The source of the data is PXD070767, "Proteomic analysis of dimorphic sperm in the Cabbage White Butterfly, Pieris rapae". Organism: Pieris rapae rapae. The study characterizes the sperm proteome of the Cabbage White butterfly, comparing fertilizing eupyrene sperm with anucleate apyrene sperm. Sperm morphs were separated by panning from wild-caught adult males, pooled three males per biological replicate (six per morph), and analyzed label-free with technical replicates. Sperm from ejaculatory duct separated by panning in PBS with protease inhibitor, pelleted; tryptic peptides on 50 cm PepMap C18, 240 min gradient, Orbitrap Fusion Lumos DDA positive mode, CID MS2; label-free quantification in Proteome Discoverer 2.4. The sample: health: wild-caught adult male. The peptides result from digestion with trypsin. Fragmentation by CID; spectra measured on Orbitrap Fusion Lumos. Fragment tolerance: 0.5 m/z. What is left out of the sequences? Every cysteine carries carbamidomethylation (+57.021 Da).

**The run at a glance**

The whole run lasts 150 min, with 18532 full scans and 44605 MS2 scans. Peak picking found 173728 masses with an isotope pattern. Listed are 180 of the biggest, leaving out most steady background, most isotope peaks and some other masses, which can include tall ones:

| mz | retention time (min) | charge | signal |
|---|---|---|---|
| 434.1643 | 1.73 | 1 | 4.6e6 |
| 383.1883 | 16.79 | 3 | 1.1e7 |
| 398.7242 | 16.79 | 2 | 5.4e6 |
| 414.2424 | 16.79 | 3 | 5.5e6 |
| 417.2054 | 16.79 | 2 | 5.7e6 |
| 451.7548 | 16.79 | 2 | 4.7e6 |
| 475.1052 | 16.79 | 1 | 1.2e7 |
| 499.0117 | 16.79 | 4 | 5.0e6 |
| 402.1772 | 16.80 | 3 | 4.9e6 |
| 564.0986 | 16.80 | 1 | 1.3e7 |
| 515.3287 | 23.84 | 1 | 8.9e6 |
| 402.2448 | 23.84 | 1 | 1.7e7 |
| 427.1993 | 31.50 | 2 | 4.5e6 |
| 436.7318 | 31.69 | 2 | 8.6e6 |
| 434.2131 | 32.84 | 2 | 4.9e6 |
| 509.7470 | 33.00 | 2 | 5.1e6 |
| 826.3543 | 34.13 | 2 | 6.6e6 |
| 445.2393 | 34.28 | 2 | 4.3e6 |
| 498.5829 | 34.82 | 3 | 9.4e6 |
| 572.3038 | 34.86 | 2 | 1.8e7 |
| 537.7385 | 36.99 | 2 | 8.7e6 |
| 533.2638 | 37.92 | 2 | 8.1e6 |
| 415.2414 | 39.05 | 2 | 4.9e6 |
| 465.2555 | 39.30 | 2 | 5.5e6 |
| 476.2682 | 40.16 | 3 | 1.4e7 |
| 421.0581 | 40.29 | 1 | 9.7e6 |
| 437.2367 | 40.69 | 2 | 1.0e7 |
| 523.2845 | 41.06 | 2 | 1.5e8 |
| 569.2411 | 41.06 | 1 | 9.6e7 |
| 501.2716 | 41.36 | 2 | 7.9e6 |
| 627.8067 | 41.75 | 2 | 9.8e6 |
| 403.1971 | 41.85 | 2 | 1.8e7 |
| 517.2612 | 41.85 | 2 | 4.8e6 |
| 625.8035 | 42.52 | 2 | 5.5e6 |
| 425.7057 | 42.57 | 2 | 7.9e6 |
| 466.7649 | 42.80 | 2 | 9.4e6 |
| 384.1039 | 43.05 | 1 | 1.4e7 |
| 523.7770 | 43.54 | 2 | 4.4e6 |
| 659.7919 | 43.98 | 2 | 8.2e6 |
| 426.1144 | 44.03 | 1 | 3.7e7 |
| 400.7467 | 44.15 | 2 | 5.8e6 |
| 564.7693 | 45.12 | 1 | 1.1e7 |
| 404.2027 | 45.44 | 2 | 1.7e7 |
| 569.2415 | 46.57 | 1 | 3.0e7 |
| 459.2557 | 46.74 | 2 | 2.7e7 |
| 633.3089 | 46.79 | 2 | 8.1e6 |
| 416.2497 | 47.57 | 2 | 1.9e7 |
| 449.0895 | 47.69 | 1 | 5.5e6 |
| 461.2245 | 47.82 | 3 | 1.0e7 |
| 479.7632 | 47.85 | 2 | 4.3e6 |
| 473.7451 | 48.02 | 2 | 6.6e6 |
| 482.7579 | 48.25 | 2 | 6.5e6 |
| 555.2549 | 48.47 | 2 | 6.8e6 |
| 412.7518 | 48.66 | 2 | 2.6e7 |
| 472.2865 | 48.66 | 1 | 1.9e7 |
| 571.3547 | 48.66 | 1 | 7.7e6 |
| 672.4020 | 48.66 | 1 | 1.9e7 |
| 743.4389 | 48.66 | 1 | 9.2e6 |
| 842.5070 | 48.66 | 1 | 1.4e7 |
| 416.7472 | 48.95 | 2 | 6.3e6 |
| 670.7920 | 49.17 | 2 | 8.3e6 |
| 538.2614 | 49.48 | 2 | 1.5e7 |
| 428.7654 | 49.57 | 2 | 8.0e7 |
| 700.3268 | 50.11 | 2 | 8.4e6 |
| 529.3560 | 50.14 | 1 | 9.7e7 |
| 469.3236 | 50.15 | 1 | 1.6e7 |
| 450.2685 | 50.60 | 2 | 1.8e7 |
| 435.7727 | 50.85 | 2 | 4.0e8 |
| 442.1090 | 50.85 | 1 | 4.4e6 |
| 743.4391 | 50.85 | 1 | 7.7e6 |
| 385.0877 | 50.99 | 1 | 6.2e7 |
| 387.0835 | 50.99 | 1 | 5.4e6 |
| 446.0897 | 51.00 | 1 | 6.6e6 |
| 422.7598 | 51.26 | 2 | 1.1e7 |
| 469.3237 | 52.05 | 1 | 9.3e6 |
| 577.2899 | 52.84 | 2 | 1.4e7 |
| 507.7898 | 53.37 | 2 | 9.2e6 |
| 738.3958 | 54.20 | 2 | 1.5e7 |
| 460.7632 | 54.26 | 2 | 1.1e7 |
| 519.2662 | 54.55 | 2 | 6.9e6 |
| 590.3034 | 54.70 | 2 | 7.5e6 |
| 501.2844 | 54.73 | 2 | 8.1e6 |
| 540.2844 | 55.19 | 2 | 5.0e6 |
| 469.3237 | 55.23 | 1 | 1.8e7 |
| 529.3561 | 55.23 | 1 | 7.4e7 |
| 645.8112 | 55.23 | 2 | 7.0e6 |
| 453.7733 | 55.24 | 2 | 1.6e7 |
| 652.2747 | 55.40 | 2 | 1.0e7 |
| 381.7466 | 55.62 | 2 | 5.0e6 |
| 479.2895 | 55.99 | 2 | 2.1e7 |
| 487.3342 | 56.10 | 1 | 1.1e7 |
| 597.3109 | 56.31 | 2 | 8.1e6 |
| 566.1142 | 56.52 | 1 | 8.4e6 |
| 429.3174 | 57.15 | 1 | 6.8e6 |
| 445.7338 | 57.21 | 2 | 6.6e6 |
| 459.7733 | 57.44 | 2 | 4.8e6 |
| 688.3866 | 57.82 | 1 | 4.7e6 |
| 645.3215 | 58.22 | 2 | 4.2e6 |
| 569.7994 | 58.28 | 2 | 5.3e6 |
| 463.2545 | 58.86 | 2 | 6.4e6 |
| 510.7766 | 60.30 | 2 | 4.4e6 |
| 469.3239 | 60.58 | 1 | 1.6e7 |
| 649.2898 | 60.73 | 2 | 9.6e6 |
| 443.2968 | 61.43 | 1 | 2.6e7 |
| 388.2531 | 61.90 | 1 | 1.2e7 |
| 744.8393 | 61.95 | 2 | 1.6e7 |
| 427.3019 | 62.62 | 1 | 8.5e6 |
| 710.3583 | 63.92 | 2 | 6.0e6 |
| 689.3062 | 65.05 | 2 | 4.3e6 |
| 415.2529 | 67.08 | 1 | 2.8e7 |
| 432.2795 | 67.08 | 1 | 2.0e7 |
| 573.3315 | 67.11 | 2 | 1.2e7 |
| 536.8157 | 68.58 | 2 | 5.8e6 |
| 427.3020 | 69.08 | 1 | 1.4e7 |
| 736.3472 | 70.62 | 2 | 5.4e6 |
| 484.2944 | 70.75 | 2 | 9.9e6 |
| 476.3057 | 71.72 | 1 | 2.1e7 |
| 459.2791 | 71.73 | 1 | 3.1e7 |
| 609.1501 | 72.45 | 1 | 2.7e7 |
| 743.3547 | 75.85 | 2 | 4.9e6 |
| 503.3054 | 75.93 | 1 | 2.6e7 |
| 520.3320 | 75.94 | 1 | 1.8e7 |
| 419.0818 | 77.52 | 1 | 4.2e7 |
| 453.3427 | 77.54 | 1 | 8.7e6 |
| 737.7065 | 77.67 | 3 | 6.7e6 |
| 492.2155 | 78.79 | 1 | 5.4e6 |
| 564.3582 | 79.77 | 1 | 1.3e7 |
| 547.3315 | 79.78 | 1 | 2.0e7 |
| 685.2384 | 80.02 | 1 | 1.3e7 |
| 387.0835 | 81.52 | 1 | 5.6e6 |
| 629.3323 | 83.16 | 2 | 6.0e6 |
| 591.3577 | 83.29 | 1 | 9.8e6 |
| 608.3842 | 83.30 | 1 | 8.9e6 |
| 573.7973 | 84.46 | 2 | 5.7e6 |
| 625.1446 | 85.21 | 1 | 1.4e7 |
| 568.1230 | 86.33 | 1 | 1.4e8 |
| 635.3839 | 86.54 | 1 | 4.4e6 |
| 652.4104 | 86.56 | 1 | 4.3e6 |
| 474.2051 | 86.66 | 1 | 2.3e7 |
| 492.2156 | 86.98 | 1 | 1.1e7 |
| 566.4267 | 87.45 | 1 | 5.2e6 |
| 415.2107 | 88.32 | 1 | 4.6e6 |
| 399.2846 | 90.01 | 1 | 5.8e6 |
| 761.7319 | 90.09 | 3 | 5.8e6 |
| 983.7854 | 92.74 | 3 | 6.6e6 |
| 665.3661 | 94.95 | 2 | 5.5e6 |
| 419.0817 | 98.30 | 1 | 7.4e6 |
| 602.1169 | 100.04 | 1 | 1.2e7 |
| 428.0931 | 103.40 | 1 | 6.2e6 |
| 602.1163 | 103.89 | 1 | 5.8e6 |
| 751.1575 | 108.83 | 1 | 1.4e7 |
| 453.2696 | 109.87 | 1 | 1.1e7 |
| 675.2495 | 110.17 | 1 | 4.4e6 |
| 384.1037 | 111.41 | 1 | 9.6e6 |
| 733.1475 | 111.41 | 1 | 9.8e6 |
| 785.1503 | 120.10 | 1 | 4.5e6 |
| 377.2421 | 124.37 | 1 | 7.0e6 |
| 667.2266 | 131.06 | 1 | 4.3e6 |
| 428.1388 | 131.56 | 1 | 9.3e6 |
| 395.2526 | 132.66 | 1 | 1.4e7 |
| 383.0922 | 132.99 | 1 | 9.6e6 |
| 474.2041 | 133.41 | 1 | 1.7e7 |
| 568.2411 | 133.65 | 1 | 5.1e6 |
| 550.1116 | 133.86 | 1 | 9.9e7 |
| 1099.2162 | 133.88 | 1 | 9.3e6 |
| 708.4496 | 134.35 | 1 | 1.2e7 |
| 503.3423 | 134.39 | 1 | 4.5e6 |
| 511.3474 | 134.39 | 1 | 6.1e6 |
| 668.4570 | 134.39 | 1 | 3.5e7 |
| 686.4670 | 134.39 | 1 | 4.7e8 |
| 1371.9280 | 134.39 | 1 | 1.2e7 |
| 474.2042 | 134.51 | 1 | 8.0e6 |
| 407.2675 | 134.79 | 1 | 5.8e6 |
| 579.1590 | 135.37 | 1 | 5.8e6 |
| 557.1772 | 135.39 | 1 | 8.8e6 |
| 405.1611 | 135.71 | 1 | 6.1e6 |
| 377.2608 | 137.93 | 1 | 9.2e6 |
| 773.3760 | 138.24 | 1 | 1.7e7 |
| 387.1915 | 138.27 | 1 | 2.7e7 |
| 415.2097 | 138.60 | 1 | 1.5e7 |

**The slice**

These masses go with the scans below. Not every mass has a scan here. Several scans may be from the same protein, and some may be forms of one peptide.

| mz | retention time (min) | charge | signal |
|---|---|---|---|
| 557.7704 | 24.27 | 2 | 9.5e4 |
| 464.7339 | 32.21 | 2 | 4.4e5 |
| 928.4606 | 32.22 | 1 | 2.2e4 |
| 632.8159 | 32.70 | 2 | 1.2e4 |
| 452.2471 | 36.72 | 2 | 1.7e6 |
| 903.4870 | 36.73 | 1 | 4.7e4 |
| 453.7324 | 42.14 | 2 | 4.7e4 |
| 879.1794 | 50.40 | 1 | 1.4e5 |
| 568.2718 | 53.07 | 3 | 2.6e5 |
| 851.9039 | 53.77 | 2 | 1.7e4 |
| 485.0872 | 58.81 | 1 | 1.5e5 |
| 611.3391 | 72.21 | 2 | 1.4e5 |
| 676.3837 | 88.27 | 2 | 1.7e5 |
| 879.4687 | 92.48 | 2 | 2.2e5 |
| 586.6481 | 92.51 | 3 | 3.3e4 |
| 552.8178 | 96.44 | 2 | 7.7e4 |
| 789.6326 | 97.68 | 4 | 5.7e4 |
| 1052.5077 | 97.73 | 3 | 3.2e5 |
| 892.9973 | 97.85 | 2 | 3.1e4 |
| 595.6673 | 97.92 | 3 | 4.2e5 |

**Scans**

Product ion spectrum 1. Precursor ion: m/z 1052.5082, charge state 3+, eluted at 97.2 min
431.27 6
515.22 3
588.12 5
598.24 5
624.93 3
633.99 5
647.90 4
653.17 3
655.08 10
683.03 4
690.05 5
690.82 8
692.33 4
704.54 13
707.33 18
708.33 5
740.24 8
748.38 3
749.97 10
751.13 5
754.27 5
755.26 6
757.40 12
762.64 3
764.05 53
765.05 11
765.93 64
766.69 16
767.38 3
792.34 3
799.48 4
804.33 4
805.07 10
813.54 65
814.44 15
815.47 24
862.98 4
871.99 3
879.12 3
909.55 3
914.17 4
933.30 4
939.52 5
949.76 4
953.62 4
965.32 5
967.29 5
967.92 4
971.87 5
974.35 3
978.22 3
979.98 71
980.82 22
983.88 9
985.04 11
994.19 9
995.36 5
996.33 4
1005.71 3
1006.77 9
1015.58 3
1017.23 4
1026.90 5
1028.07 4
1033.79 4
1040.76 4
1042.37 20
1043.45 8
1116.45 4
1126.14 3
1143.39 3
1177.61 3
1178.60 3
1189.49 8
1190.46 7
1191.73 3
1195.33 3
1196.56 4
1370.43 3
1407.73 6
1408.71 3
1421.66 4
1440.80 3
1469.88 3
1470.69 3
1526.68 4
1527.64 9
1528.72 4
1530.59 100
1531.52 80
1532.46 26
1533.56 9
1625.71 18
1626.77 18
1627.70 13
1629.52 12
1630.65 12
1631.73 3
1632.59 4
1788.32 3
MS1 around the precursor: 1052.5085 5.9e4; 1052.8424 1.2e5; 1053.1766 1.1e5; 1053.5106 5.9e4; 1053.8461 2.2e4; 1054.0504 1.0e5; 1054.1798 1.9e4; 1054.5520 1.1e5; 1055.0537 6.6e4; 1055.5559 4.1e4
What each peak is:
mz,ion
653.17,y5
1042.37,y8
1189.49,y9
1530.59,y12
765.93,y12(2+)
1629.52,y13
815.47,y13(2+)
871.99,y14(2+)
971.87,y16(2+)
979.98,y25(3+)
1526.68,b14
764.05,b14(2+)
1625.71,b15
813.54,b15(2+)
983.88,b18(2+)
1440.80,b25(2+)
707.33,b13(2+) or a7
1043.45,y8 13C
1190.46,y9 13C
1531.52,y12 13C
1626.77,b15 13C
1630.65,y13 13C
Putative peptide: FAPPPPKSEFDSLIVPDEFPYEETFEK (prob. 90%)
From: Uncharacterized protein (PMACD_LOCUS7842, A0A821SST4, Pieris macdunnoughi)

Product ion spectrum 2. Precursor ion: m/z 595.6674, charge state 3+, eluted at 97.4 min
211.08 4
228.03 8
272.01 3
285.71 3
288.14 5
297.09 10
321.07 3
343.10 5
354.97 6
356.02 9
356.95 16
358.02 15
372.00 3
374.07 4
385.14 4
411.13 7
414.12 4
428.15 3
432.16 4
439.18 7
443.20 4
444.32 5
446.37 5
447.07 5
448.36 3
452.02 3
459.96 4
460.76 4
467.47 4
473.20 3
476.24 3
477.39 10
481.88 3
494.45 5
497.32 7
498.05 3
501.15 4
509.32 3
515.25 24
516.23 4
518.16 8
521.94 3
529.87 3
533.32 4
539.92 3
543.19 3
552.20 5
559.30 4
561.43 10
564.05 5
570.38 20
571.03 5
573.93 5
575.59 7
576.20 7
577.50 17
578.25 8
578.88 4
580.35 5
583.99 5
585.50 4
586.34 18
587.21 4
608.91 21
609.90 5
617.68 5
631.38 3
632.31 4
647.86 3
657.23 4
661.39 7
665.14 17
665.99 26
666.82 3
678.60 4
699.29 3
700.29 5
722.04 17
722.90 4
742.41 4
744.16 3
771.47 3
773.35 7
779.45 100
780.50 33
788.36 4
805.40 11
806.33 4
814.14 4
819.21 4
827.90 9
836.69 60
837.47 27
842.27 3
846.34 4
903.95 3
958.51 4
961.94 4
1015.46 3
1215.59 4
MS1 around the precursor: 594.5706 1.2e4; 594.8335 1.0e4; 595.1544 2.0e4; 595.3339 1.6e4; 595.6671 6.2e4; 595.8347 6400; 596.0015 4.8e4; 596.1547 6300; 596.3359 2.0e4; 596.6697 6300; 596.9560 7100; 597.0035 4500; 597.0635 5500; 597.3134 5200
What each peak is:
mz,ion
570.38,y5
722.04,y12(2+)
779.45,y13(2+)
836.69,y14(2+)
958.51,b8
1215.59,b10
228.03,b2 or y2-H2O
Putative peptide: INDLLELFKEPLNAR (prob. 99%)
From: Uncharacterized protein (PMACD_LOCUS7842, A0A821SST4, Pieris macdunnoughi)

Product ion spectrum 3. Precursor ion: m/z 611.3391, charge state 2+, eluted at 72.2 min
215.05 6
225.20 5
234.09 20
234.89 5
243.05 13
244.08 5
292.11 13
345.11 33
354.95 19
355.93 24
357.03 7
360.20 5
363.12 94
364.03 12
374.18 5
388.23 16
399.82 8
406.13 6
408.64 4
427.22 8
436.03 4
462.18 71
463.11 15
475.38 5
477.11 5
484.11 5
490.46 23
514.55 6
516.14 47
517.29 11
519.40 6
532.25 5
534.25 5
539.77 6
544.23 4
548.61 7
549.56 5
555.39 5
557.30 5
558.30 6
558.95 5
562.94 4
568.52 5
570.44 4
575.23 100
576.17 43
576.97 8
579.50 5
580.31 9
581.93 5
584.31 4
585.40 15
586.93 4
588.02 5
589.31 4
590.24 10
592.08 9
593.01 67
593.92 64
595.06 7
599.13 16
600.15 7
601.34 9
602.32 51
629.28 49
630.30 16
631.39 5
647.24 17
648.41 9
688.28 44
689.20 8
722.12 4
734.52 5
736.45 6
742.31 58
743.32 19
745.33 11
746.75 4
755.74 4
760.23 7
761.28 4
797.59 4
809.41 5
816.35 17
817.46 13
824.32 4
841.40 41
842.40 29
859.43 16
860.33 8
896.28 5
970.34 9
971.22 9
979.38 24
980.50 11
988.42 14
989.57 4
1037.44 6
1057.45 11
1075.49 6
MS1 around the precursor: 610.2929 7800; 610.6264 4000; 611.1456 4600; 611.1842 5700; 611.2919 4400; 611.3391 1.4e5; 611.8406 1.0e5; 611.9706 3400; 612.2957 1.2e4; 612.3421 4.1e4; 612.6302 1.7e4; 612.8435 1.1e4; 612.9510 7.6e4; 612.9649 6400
What each peak is:
mz,ion
234.09,y2
363.12,y3
462.18,y4
575.23,y5
688.28,y6
816.35,y7
979.38,y8
490.46,y8(2+)
243.05,b2
406.13,b3
534.25,b4
647.24,b5
859.43,b7
988.42,b8
557.30,y5-H2O
558.30,y5-NH3
388.23,b3-H2O
516.14,b4-H2O
629.28,b5-H2O
742.31,b6-H2O
841.40,b7-H2O
1057.45,b9-H2O
215.05,a2
345.11,y6(2+) or y3-H2O
602.32,precursor-H2O(2+)
364.03,y3 13C
463.11,y4 13C
517.29,b4-H2O 13C
576.17,y5 13C
630.30,b5-H2O 13C
648.41,b5 13C
689.20,y6 13C
860.33,b7 13C
980.50,y8 13C
989.57,b8 13C
Putative peptide: ELYQILVESK (prob. 99%)
From: Uncharacterized protein (PMACD_LOCUS7842, A0A821SST4, Pieris macdunnoughi)

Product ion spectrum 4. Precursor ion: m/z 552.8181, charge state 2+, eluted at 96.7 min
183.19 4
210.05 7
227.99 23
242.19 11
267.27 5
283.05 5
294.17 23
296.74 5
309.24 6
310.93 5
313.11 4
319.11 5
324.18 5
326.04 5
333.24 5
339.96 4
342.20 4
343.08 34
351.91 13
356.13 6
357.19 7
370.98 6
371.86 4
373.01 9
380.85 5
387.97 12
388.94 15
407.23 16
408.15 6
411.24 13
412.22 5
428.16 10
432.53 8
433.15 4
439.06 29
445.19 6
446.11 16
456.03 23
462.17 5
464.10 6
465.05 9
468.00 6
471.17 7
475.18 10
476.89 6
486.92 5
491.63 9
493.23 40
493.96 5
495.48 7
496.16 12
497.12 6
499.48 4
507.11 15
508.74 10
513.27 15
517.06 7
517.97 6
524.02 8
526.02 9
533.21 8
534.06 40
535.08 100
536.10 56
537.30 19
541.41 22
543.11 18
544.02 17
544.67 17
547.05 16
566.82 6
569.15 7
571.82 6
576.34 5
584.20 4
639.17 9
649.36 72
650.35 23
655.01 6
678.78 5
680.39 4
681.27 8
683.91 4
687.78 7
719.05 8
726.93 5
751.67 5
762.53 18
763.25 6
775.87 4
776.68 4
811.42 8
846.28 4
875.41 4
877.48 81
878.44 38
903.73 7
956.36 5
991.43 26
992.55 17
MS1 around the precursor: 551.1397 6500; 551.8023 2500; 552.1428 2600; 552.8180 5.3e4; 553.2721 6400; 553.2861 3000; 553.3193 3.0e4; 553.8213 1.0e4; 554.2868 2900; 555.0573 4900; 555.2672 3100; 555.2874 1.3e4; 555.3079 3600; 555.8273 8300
What each peak is:
mz,ion
294.17,y2
407.23,y3
649.36,y5
762.53,y6
877.48,y7
991.43,y8
496.16,y8(2+)
227.99,b2
343.08,b3
456.03,b4
569.15,b5
811.42,b7
210.05,b2-H2O
326.04,b3-NH3
680.39,b6-H2O
681.27,b6-NH3
439.06,b4-NH3 or y7(2+)
408.15,y3 13C
650.35,y5 13C
878.44,y7 13C
992.55,y8 13C
Putative peptide: INDLLELFK (prob. 95%)
From: Uncharacterized protein (PMACD_LOCUS7842, A0A821SST4, Pieris macdunnoughi)

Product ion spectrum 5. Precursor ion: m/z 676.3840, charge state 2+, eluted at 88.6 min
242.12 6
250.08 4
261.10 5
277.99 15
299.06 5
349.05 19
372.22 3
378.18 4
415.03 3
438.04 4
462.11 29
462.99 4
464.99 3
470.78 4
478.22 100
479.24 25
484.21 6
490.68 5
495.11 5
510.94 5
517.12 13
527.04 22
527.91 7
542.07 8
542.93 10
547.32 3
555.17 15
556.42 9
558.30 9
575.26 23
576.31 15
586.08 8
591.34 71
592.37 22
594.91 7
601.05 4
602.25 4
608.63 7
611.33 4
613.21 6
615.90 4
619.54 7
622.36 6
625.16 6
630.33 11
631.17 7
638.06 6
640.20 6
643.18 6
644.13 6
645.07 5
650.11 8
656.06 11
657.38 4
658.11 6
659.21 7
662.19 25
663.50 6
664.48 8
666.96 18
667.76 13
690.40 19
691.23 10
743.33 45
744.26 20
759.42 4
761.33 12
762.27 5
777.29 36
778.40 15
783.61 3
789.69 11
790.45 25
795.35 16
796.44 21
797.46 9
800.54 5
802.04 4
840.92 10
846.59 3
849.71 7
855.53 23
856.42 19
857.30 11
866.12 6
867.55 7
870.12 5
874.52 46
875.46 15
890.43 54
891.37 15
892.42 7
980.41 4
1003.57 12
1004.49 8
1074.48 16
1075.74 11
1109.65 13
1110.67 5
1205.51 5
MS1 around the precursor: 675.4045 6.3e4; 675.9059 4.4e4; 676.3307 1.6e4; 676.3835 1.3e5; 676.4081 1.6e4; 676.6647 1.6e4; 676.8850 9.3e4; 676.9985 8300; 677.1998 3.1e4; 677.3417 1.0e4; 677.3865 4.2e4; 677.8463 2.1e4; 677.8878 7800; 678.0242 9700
What each peak is:
mz,ion
478.22,y4
591.34,y5
690.40,y6
777.29,y7
890.43,y8
1003.57,y9
1074.48,y10
277.99,b2
349.05,b3
462.11,b4
575.26,b5
662.19,b6
761.33,b7
874.52,b8
1205.51,b11
759.42,y7-H2O
261.10,b2-NH3
558.30,b5-NH3
743.33,b7-H2O
250.08,a2
547.32,a5
462.99,b4 13C
479.24,y4 13C
592.37,y5 13C
691.23,y6 13C
762.27,b7 13C
778.40,y7 13C
875.46,b8 13C
891.37,y8 13C
1004.49,y9 13C
Putative peptide: NYALLSVIPAYK (prob. 99%)
From: Uncharacterized protein (PMACD_LOCUS7842, A0A821SST4, Pieris macdunnoughi)

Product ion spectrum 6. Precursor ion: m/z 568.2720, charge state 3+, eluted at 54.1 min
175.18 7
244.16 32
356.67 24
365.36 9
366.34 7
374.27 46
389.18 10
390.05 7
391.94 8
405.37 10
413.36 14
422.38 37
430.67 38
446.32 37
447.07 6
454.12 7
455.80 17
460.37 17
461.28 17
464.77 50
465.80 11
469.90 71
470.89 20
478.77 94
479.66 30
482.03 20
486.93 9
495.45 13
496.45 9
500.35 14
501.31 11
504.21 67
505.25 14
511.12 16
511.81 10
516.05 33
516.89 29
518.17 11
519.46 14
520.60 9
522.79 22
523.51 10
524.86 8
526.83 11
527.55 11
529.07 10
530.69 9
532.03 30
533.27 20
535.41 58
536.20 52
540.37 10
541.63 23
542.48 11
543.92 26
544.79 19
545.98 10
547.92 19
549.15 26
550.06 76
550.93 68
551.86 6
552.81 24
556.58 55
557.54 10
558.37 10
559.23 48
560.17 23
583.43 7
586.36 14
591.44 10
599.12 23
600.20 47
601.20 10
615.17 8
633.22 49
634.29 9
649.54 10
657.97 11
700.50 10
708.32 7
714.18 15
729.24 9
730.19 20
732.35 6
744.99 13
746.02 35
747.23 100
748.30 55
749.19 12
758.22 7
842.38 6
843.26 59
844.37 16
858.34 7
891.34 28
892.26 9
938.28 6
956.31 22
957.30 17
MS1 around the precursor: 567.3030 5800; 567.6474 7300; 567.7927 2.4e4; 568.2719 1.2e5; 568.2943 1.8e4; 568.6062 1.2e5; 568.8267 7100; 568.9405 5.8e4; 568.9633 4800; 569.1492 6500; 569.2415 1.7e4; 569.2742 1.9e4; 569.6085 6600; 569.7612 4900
What each peak is:
mz,ion
175.18,y1
389.18,y3
504.21,y4
633.22,y5
747.23,y6
374.27,y6(2+)
430.67,y7(2+)
495.45,y8(2+)
552.81,y9(2+)
599.12,b5
714.18,b6
843.26,b7
422.38,b7(2+)
956.31,b8
478.77,b8(2+)
600.20,b10(2+)
657.97,b11(2+)
708.32,b12(2+)
729.24,y6-H2O
842.38,y7-H2O
938.28,b8-H2O
505.25,y4 13C
634.29,y5 13C
748.30,y6 13C
844.37,b7 13C
Putative peptide: FHNTVDEINEDTLR (prob. 99%)
From: Uncharacterized protein (PMACD_LOCUS7842, A0A821SST4, Pieris macdunnoughi)

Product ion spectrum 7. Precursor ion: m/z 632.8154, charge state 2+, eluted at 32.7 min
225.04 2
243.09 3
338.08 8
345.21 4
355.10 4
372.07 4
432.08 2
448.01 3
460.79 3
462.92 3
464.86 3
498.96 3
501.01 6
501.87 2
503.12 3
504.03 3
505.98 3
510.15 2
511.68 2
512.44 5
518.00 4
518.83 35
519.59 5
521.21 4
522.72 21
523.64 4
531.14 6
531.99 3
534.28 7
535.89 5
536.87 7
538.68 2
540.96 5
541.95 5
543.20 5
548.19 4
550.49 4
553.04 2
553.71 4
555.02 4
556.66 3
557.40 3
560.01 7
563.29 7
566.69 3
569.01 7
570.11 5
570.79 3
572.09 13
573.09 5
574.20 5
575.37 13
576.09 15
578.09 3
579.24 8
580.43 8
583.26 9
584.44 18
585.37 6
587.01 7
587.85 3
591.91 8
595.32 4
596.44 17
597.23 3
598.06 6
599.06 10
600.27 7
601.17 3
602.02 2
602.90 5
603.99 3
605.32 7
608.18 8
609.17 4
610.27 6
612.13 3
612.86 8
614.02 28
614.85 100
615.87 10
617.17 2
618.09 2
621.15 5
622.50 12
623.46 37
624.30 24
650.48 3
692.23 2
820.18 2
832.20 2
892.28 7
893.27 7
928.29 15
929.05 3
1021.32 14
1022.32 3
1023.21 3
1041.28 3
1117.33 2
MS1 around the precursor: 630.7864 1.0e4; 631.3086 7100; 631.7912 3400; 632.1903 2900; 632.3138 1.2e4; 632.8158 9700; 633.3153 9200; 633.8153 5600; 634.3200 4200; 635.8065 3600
What each peak is:
mz,ion
345.21,y3
563.29,y5
692.23,y6
1021.32,y9
575.37,y10(2+)
243.09,b2
372.07,b3
572.09,b5
225.04,b2-H2O
355.10,b3-NH3
623.46,precursor-H2O(2+)
573.09,b5 13C
1022.32,y9 13C
Putative peptide: NKESLEMSPTK isolated at M+1 (prob. 75%)
From: Uncharacterized protein (PMACD_LOCUS7842, A0A821SST4, Pieris macdunnoughi), if the peptide is right

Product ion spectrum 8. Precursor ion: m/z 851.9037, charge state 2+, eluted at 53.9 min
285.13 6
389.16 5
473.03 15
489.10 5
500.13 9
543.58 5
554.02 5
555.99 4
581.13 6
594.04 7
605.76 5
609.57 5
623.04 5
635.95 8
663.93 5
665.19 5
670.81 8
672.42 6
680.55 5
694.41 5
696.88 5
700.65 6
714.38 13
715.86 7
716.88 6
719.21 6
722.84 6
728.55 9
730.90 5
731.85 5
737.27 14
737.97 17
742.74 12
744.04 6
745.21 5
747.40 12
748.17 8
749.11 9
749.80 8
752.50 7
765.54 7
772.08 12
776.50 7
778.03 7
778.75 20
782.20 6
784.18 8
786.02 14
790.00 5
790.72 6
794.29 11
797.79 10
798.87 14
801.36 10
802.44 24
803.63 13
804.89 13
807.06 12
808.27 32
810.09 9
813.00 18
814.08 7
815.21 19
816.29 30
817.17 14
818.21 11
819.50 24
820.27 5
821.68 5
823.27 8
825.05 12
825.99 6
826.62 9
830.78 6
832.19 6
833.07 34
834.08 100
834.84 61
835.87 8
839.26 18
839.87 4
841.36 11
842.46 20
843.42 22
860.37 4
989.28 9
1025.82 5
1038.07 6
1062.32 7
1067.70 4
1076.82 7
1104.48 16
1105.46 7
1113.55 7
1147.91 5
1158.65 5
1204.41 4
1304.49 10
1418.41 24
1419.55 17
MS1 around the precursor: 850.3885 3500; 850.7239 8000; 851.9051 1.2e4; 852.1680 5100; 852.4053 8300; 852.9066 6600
Same neutral mass as scan 6, in a different charge state and at about the same time. The peaks in common include that scan's b6, y3 and y6.
What each peak is:
mz,ion
389.16,y3
747.40,y6
860.37,y7
989.28,y8
1104.48,y9
1304.49,y11
285.13,b2
500.13,b4
714.38,b6
842.46,y7-H2O
1105.46,y9 13C
Putative peptide: FHNTVDEINEDTLR (prob. 90%)
From: Uncharacterized protein (PMACD_LOCUS7842, A0A821SST4, Pieris macdunnoughi)

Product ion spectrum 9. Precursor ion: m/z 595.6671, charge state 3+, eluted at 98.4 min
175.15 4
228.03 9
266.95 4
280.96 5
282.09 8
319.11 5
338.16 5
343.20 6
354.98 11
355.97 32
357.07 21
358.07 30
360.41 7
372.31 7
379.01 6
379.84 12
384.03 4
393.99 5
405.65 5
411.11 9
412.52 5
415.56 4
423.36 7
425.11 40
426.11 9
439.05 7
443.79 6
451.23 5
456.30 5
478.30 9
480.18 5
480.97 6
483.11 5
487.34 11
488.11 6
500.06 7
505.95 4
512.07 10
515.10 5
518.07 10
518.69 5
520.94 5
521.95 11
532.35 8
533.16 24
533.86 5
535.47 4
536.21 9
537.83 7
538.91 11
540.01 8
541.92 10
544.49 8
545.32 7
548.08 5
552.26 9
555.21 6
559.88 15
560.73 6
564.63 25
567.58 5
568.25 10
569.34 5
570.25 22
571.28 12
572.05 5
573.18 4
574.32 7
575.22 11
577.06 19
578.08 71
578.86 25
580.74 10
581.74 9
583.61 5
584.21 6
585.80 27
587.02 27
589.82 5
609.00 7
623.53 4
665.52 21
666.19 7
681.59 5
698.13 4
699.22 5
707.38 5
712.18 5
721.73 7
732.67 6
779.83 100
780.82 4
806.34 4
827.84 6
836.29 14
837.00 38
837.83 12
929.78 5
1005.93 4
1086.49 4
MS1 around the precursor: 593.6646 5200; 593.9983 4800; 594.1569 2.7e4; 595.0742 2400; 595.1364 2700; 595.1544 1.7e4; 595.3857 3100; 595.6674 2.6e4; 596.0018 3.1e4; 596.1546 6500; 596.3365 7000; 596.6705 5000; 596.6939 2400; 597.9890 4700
The same precursor as scan 2. Recurring here: scan 2's y5, y13(2+) and y14(2+).
What each peak is:
mz,ion
175.15,y1
570.25,y5
665.52,y11(2+)
779.83,y13(2+)
836.29,y14(2+)
1086.49,b9
228.03,b2 or y2-H2O
Putative peptide: INDLLELFKEPLNAR (prob. 99%)
From: Uncharacterized protein (PMACD_LOCUS7842, A0A821SST4, Pieris macdunnoughi)

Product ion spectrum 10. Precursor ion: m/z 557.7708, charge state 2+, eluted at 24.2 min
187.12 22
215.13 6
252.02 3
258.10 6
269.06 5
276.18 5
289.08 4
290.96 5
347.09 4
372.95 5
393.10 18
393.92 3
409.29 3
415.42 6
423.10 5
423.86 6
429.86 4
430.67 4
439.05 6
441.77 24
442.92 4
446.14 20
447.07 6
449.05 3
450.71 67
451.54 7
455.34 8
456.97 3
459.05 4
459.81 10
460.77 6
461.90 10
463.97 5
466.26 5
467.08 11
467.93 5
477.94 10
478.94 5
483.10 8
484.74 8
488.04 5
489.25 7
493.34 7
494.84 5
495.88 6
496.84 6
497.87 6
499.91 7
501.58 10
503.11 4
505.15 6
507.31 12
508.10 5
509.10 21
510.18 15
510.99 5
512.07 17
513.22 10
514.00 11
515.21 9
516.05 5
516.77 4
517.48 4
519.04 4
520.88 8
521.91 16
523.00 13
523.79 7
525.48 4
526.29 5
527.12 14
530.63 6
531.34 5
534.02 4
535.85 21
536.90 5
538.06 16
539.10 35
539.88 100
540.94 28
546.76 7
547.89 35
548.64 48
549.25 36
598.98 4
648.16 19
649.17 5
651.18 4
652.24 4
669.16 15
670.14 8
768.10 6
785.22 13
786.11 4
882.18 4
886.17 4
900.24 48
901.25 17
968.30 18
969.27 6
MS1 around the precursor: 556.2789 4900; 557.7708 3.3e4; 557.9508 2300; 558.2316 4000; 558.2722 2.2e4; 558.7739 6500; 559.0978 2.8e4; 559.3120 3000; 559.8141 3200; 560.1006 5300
What each peak is:
mz,ion
276.18,y2
347.09,y3
446.14,y4
648.16,y6
785.22,y7
393.10,y7(2+)
900.24,y8
450.71,y8(2+)
507.31,y9(2+)
467.08,b4
669.16,b6
968.30,b9
441.77,y8-H2O(2+)
449.05,b4-H2O
651.18,b6-H2O
187.12,a2
548.64,precursor-H2O(2+)
447.07,y4 13C
649.17,y6 13C
670.14,b6 13C
786.11,y7 13C
901.25,y8 13C
969.27,b9 13C
Putative peptide: TIDHSDVAEK (prob. 99%)
From: Uncharacterized protein (PMACD_LOCUS7842, A0A821SST4, Pieris macdunnoughi)

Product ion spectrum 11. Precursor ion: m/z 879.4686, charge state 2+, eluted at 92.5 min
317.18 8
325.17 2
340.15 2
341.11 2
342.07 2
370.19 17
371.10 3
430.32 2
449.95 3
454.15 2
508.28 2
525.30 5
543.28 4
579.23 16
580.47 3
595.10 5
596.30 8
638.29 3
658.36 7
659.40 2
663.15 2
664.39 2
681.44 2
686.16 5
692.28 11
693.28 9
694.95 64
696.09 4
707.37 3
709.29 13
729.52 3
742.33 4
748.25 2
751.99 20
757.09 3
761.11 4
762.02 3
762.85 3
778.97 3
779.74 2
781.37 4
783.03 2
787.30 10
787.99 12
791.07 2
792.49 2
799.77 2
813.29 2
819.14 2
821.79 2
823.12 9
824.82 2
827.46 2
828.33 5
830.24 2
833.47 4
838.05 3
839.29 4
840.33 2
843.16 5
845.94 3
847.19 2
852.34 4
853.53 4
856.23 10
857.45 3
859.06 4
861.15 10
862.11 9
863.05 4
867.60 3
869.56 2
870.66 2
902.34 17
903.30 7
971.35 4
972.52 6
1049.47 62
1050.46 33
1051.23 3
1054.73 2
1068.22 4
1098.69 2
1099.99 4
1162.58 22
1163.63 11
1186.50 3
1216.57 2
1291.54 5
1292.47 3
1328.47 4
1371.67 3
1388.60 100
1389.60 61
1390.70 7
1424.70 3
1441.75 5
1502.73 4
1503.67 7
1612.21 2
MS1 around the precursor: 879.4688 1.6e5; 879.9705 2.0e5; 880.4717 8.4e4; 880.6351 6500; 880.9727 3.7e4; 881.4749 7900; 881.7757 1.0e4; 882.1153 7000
What each peak is:
mz,ion
317.18,y3
902.34,y8
1049.47,y9
1162.58,y10
1291.54,y11
1388.60,y12
694.95,y12(2+)
1502.73,y13
751.99,y13(2+)
787.30,y14(2+)
823.12,y15(2+)
370.19,b4
596.30,b6
709.29,b7
856.23,b8
1441.75,b13
1371.67,y12-NH3
579.23,b6-NH3
692.28,b7-NH3
839.29,b8-NH3
1424.70,b13-NH3
342.07,a4
371.10,b4 13C
840.33,b8-NH3 13C
903.30,y8 13C
1050.46,y9 13C
1163.63,y10 13C
1292.47,y11 13C
1389.60,y12 13C
Putative peptide: LAANPEIFEEN(deam)LVGIK (prob. 90%)
From: a variant or close relative of Uncharacterized protein (PMACD_LOCUS7842, A0A821SST4, Pieris macdunnoughi)

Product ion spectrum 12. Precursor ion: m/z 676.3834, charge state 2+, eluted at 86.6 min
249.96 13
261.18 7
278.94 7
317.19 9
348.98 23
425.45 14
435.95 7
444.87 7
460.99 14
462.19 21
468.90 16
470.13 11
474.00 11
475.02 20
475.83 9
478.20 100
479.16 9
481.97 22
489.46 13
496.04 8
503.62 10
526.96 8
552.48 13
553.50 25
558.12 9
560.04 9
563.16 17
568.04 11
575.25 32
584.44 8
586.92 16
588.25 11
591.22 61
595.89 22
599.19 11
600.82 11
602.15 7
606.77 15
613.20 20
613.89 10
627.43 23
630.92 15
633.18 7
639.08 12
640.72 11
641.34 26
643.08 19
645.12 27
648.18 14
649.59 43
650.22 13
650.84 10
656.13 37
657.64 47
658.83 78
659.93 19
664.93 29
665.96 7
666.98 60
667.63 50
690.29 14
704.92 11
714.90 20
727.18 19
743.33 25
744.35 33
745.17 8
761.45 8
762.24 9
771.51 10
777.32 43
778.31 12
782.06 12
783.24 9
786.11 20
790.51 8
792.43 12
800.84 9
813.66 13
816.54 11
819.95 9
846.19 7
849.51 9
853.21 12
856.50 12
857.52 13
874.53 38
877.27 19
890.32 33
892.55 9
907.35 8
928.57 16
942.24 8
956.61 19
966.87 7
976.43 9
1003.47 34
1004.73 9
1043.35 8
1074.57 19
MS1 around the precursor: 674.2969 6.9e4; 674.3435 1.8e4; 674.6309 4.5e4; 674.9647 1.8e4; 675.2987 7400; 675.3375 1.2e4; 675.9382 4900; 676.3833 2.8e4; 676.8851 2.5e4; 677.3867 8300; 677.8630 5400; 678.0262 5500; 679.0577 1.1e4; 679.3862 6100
The same precursor as scan 5, but 2 min earlier. The peaks in common include that scan's b8, y4, y5, y6, y7, y8, y9 and y10.
What each peak is:
mz,ion
478.20,y4
591.22,y5
690.29,y6
777.32,y7
890.32,y8
1003.47,y9
1074.57,y10
348.98,b3
462.19,b4
575.25,b5
874.53,b8
261.18,b2-NH3
444.87,b4-NH3
558.12,b5-NH3
743.33,b7-H2O
249.96,a2
666.98,precursor-H2O(2+)
479.16,y4 13C
778.31,y7 13C
Putative peptide: NYALLSVIPAYK (prob. 99%)
From: Uncharacterized protein (PMACD_LOCUS7842, A0A821SST4, Pieris macdunnoughi)

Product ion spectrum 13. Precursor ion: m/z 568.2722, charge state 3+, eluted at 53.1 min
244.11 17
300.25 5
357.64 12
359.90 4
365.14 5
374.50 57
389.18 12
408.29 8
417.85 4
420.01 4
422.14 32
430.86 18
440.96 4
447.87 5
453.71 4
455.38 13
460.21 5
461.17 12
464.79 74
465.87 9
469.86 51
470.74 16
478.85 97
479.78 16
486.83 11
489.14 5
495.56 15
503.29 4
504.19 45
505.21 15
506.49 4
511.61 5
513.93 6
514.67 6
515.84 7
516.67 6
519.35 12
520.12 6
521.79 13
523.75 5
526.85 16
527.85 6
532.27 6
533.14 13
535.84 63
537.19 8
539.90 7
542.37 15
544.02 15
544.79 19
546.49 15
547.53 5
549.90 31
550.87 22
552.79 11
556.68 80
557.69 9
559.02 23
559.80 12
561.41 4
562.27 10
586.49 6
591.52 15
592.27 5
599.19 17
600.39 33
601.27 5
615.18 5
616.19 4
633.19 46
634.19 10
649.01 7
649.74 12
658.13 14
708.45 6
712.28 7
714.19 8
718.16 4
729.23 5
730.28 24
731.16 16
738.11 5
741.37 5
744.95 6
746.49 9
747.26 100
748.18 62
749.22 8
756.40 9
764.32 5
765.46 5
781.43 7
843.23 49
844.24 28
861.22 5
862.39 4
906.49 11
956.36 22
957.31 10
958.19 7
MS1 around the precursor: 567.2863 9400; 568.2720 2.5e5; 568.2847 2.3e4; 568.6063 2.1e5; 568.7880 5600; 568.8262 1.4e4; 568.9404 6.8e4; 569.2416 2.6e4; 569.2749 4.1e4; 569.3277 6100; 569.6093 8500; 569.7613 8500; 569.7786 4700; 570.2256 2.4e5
The same precursor as scan 6. The peaks in common include that scan's b8(2+), b10(2+), y3, y4, y5, y6, y7(2+) and y9(2+).
What each peak is:
mz,ion
389.18,y3
504.19,y4
633.19,y5
747.26,y6
430.86,y7(2+)
552.79,y9(2+)
599.19,b5
714.19,b6
357.64,b6(2+)
843.23,b7
422.14,b7(2+)
956.36,b8
478.85,b8(2+)
535.84,b9(2+)
600.39,b10(2+)
615.18,y5-H2O
729.23,y6-H2O
730.28,y6-NH3
469.86,b8-H2O(2+)
526.85,b9-H2O(2+)
562.27,precursor-H2O(3+)
505.21,y4 13C
634.19,y5 13C
748.18,y6 13C
844.24,b7 13C
957.31,b8 13C
Putative peptide: FHNTVDEINEDTLR (prob. 99%)
From: Uncharacterized protein (PMACD_LOCUS7842, A0A821SST4, Pieris macdunnoughi)

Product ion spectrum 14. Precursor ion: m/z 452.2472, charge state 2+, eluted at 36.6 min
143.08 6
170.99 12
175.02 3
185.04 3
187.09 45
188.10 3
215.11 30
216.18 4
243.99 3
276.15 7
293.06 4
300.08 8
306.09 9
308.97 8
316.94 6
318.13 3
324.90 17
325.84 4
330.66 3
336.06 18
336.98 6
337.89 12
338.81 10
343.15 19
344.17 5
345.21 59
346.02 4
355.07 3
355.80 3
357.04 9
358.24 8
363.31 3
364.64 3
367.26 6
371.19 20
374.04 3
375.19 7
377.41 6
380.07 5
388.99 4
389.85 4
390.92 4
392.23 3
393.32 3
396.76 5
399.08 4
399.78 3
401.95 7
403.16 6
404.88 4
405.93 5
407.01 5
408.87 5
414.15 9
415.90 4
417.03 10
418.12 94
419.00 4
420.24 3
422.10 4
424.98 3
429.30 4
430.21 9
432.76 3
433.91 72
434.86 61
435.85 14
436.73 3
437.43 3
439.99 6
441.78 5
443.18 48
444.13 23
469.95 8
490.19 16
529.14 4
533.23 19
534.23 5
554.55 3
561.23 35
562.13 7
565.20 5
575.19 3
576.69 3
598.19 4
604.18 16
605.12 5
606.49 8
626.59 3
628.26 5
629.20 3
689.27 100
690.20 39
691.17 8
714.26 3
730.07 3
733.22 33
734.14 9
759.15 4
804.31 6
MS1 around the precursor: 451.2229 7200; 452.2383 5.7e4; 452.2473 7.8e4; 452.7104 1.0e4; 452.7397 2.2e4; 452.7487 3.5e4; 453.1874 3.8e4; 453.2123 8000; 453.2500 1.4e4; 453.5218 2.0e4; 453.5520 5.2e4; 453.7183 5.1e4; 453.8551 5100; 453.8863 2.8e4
What each peak is:
mz,ion
175.02,y1
276.15,y2
375.19,y3
490.19,y4
561.23,y5
689.27,y6
345.21,y6(2+)
215.11,b2
343.15,b3
414.15,b4
529.14,b5
628.26,b6
187.09,a2
443.18,precursor-H2O(2+)
562.13,y5 13C
629.20,b6 13C
690.20,y6 13C
Putative peptide: TLQADVTR (prob. 95%)
From: Uncharacterized protein (PMACD_LOCUS7842, A0A821SST4, Pieris macdunnoughi)

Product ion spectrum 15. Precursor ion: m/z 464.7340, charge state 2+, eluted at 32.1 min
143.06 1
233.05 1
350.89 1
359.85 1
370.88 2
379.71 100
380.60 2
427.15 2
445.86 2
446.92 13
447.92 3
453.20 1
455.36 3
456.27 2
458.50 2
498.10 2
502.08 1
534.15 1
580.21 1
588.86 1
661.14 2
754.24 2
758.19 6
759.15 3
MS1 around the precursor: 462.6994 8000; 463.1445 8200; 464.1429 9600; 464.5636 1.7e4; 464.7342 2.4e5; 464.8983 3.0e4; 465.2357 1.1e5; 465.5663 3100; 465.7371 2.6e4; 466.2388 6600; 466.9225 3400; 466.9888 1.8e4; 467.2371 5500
What each peak is:
mz,ion
498.10,y4
758.19,y6
379.71,y6(2+)
754.24,b7
759.15,y6 13C
Putative peptide: GLPYAHDR (prob. 99%)
From: Uncharacterized protein (PMACD_LOCUS7842, A0A821SST4, Pieris macdunnoughi)

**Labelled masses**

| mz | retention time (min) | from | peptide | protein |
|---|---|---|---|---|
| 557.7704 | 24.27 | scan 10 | TIDHSDVAEK | Uncharacterized protein (A0A821SST4) |
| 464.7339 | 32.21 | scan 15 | GLPYAHDR | Uncharacterized protein (A0A821SST4) |
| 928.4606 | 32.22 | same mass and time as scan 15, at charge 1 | GLPYAHDR | Uncharacterized protein (A0A821SST4) |
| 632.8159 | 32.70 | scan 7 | NKESLEMSPTK isolated at M+1 (uncertain) | Uncharacterized protein (A0A821SST4), if the peptide is right |
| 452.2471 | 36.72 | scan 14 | TLQADVTR | Uncharacterized protein (A0A821SST4) |
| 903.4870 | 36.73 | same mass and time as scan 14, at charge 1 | TLQADVTR | Uncharacterized protein (A0A821SST4) |
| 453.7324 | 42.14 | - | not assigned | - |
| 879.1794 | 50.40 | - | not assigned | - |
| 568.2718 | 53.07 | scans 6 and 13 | FHNTVDEINEDTLR | Uncharacterized protein (A0A821SST4) |
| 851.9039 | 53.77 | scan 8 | FHNTVDEINEDTLR | Uncharacterized protein (A0A821SST4) |
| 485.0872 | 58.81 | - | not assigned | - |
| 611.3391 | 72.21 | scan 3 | ELYQILVESK | Uncharacterized protein (A0A821SST4) |
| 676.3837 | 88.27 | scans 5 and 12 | NYALLSVIPAYK | Uncharacterized protein (A0A821SST4) |
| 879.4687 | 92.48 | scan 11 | LAANPEIFEEN(deam)LVGIK | a variant or close relative of Uncharacterized protein (A0A821SST4) |
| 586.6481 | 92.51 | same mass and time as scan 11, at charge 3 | LAANPEIFEEN(deam)LVGIK | a variant or close relative of Uncharacterized protein (A0A821SST4) |
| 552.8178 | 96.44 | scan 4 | INDLLELFK | Uncharacterized protein (A0A821SST4) |
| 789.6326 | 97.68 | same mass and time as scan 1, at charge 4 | FAPPPPKSEFDSLIVPDEFPYEETFEK | Uncharacterized protein (A0A821SST4) |
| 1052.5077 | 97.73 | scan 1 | FAPPPPKSEFDSLIVPDEFPYEETFEK | Uncharacterized protein (A0A821SST4) |
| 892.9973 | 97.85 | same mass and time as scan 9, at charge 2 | INDLLELFKEPLNAR | Uncharacterized protein (A0A821SST4) |
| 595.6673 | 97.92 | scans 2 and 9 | INDLLELFKEPLNAR | Uncharacterized protein (A0A821SST4) |

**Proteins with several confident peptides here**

- Scans 1, 2, 3, 4, 5, 6, 8, 9, 10, 11, 12, 13, 14 and 15: 10 peptides of Uncharacterized protein (PMACD_LOCUS7842, A0A821SST4, Pieris macdunnoughi) or of its close relatives. Scan 7 may belong here too.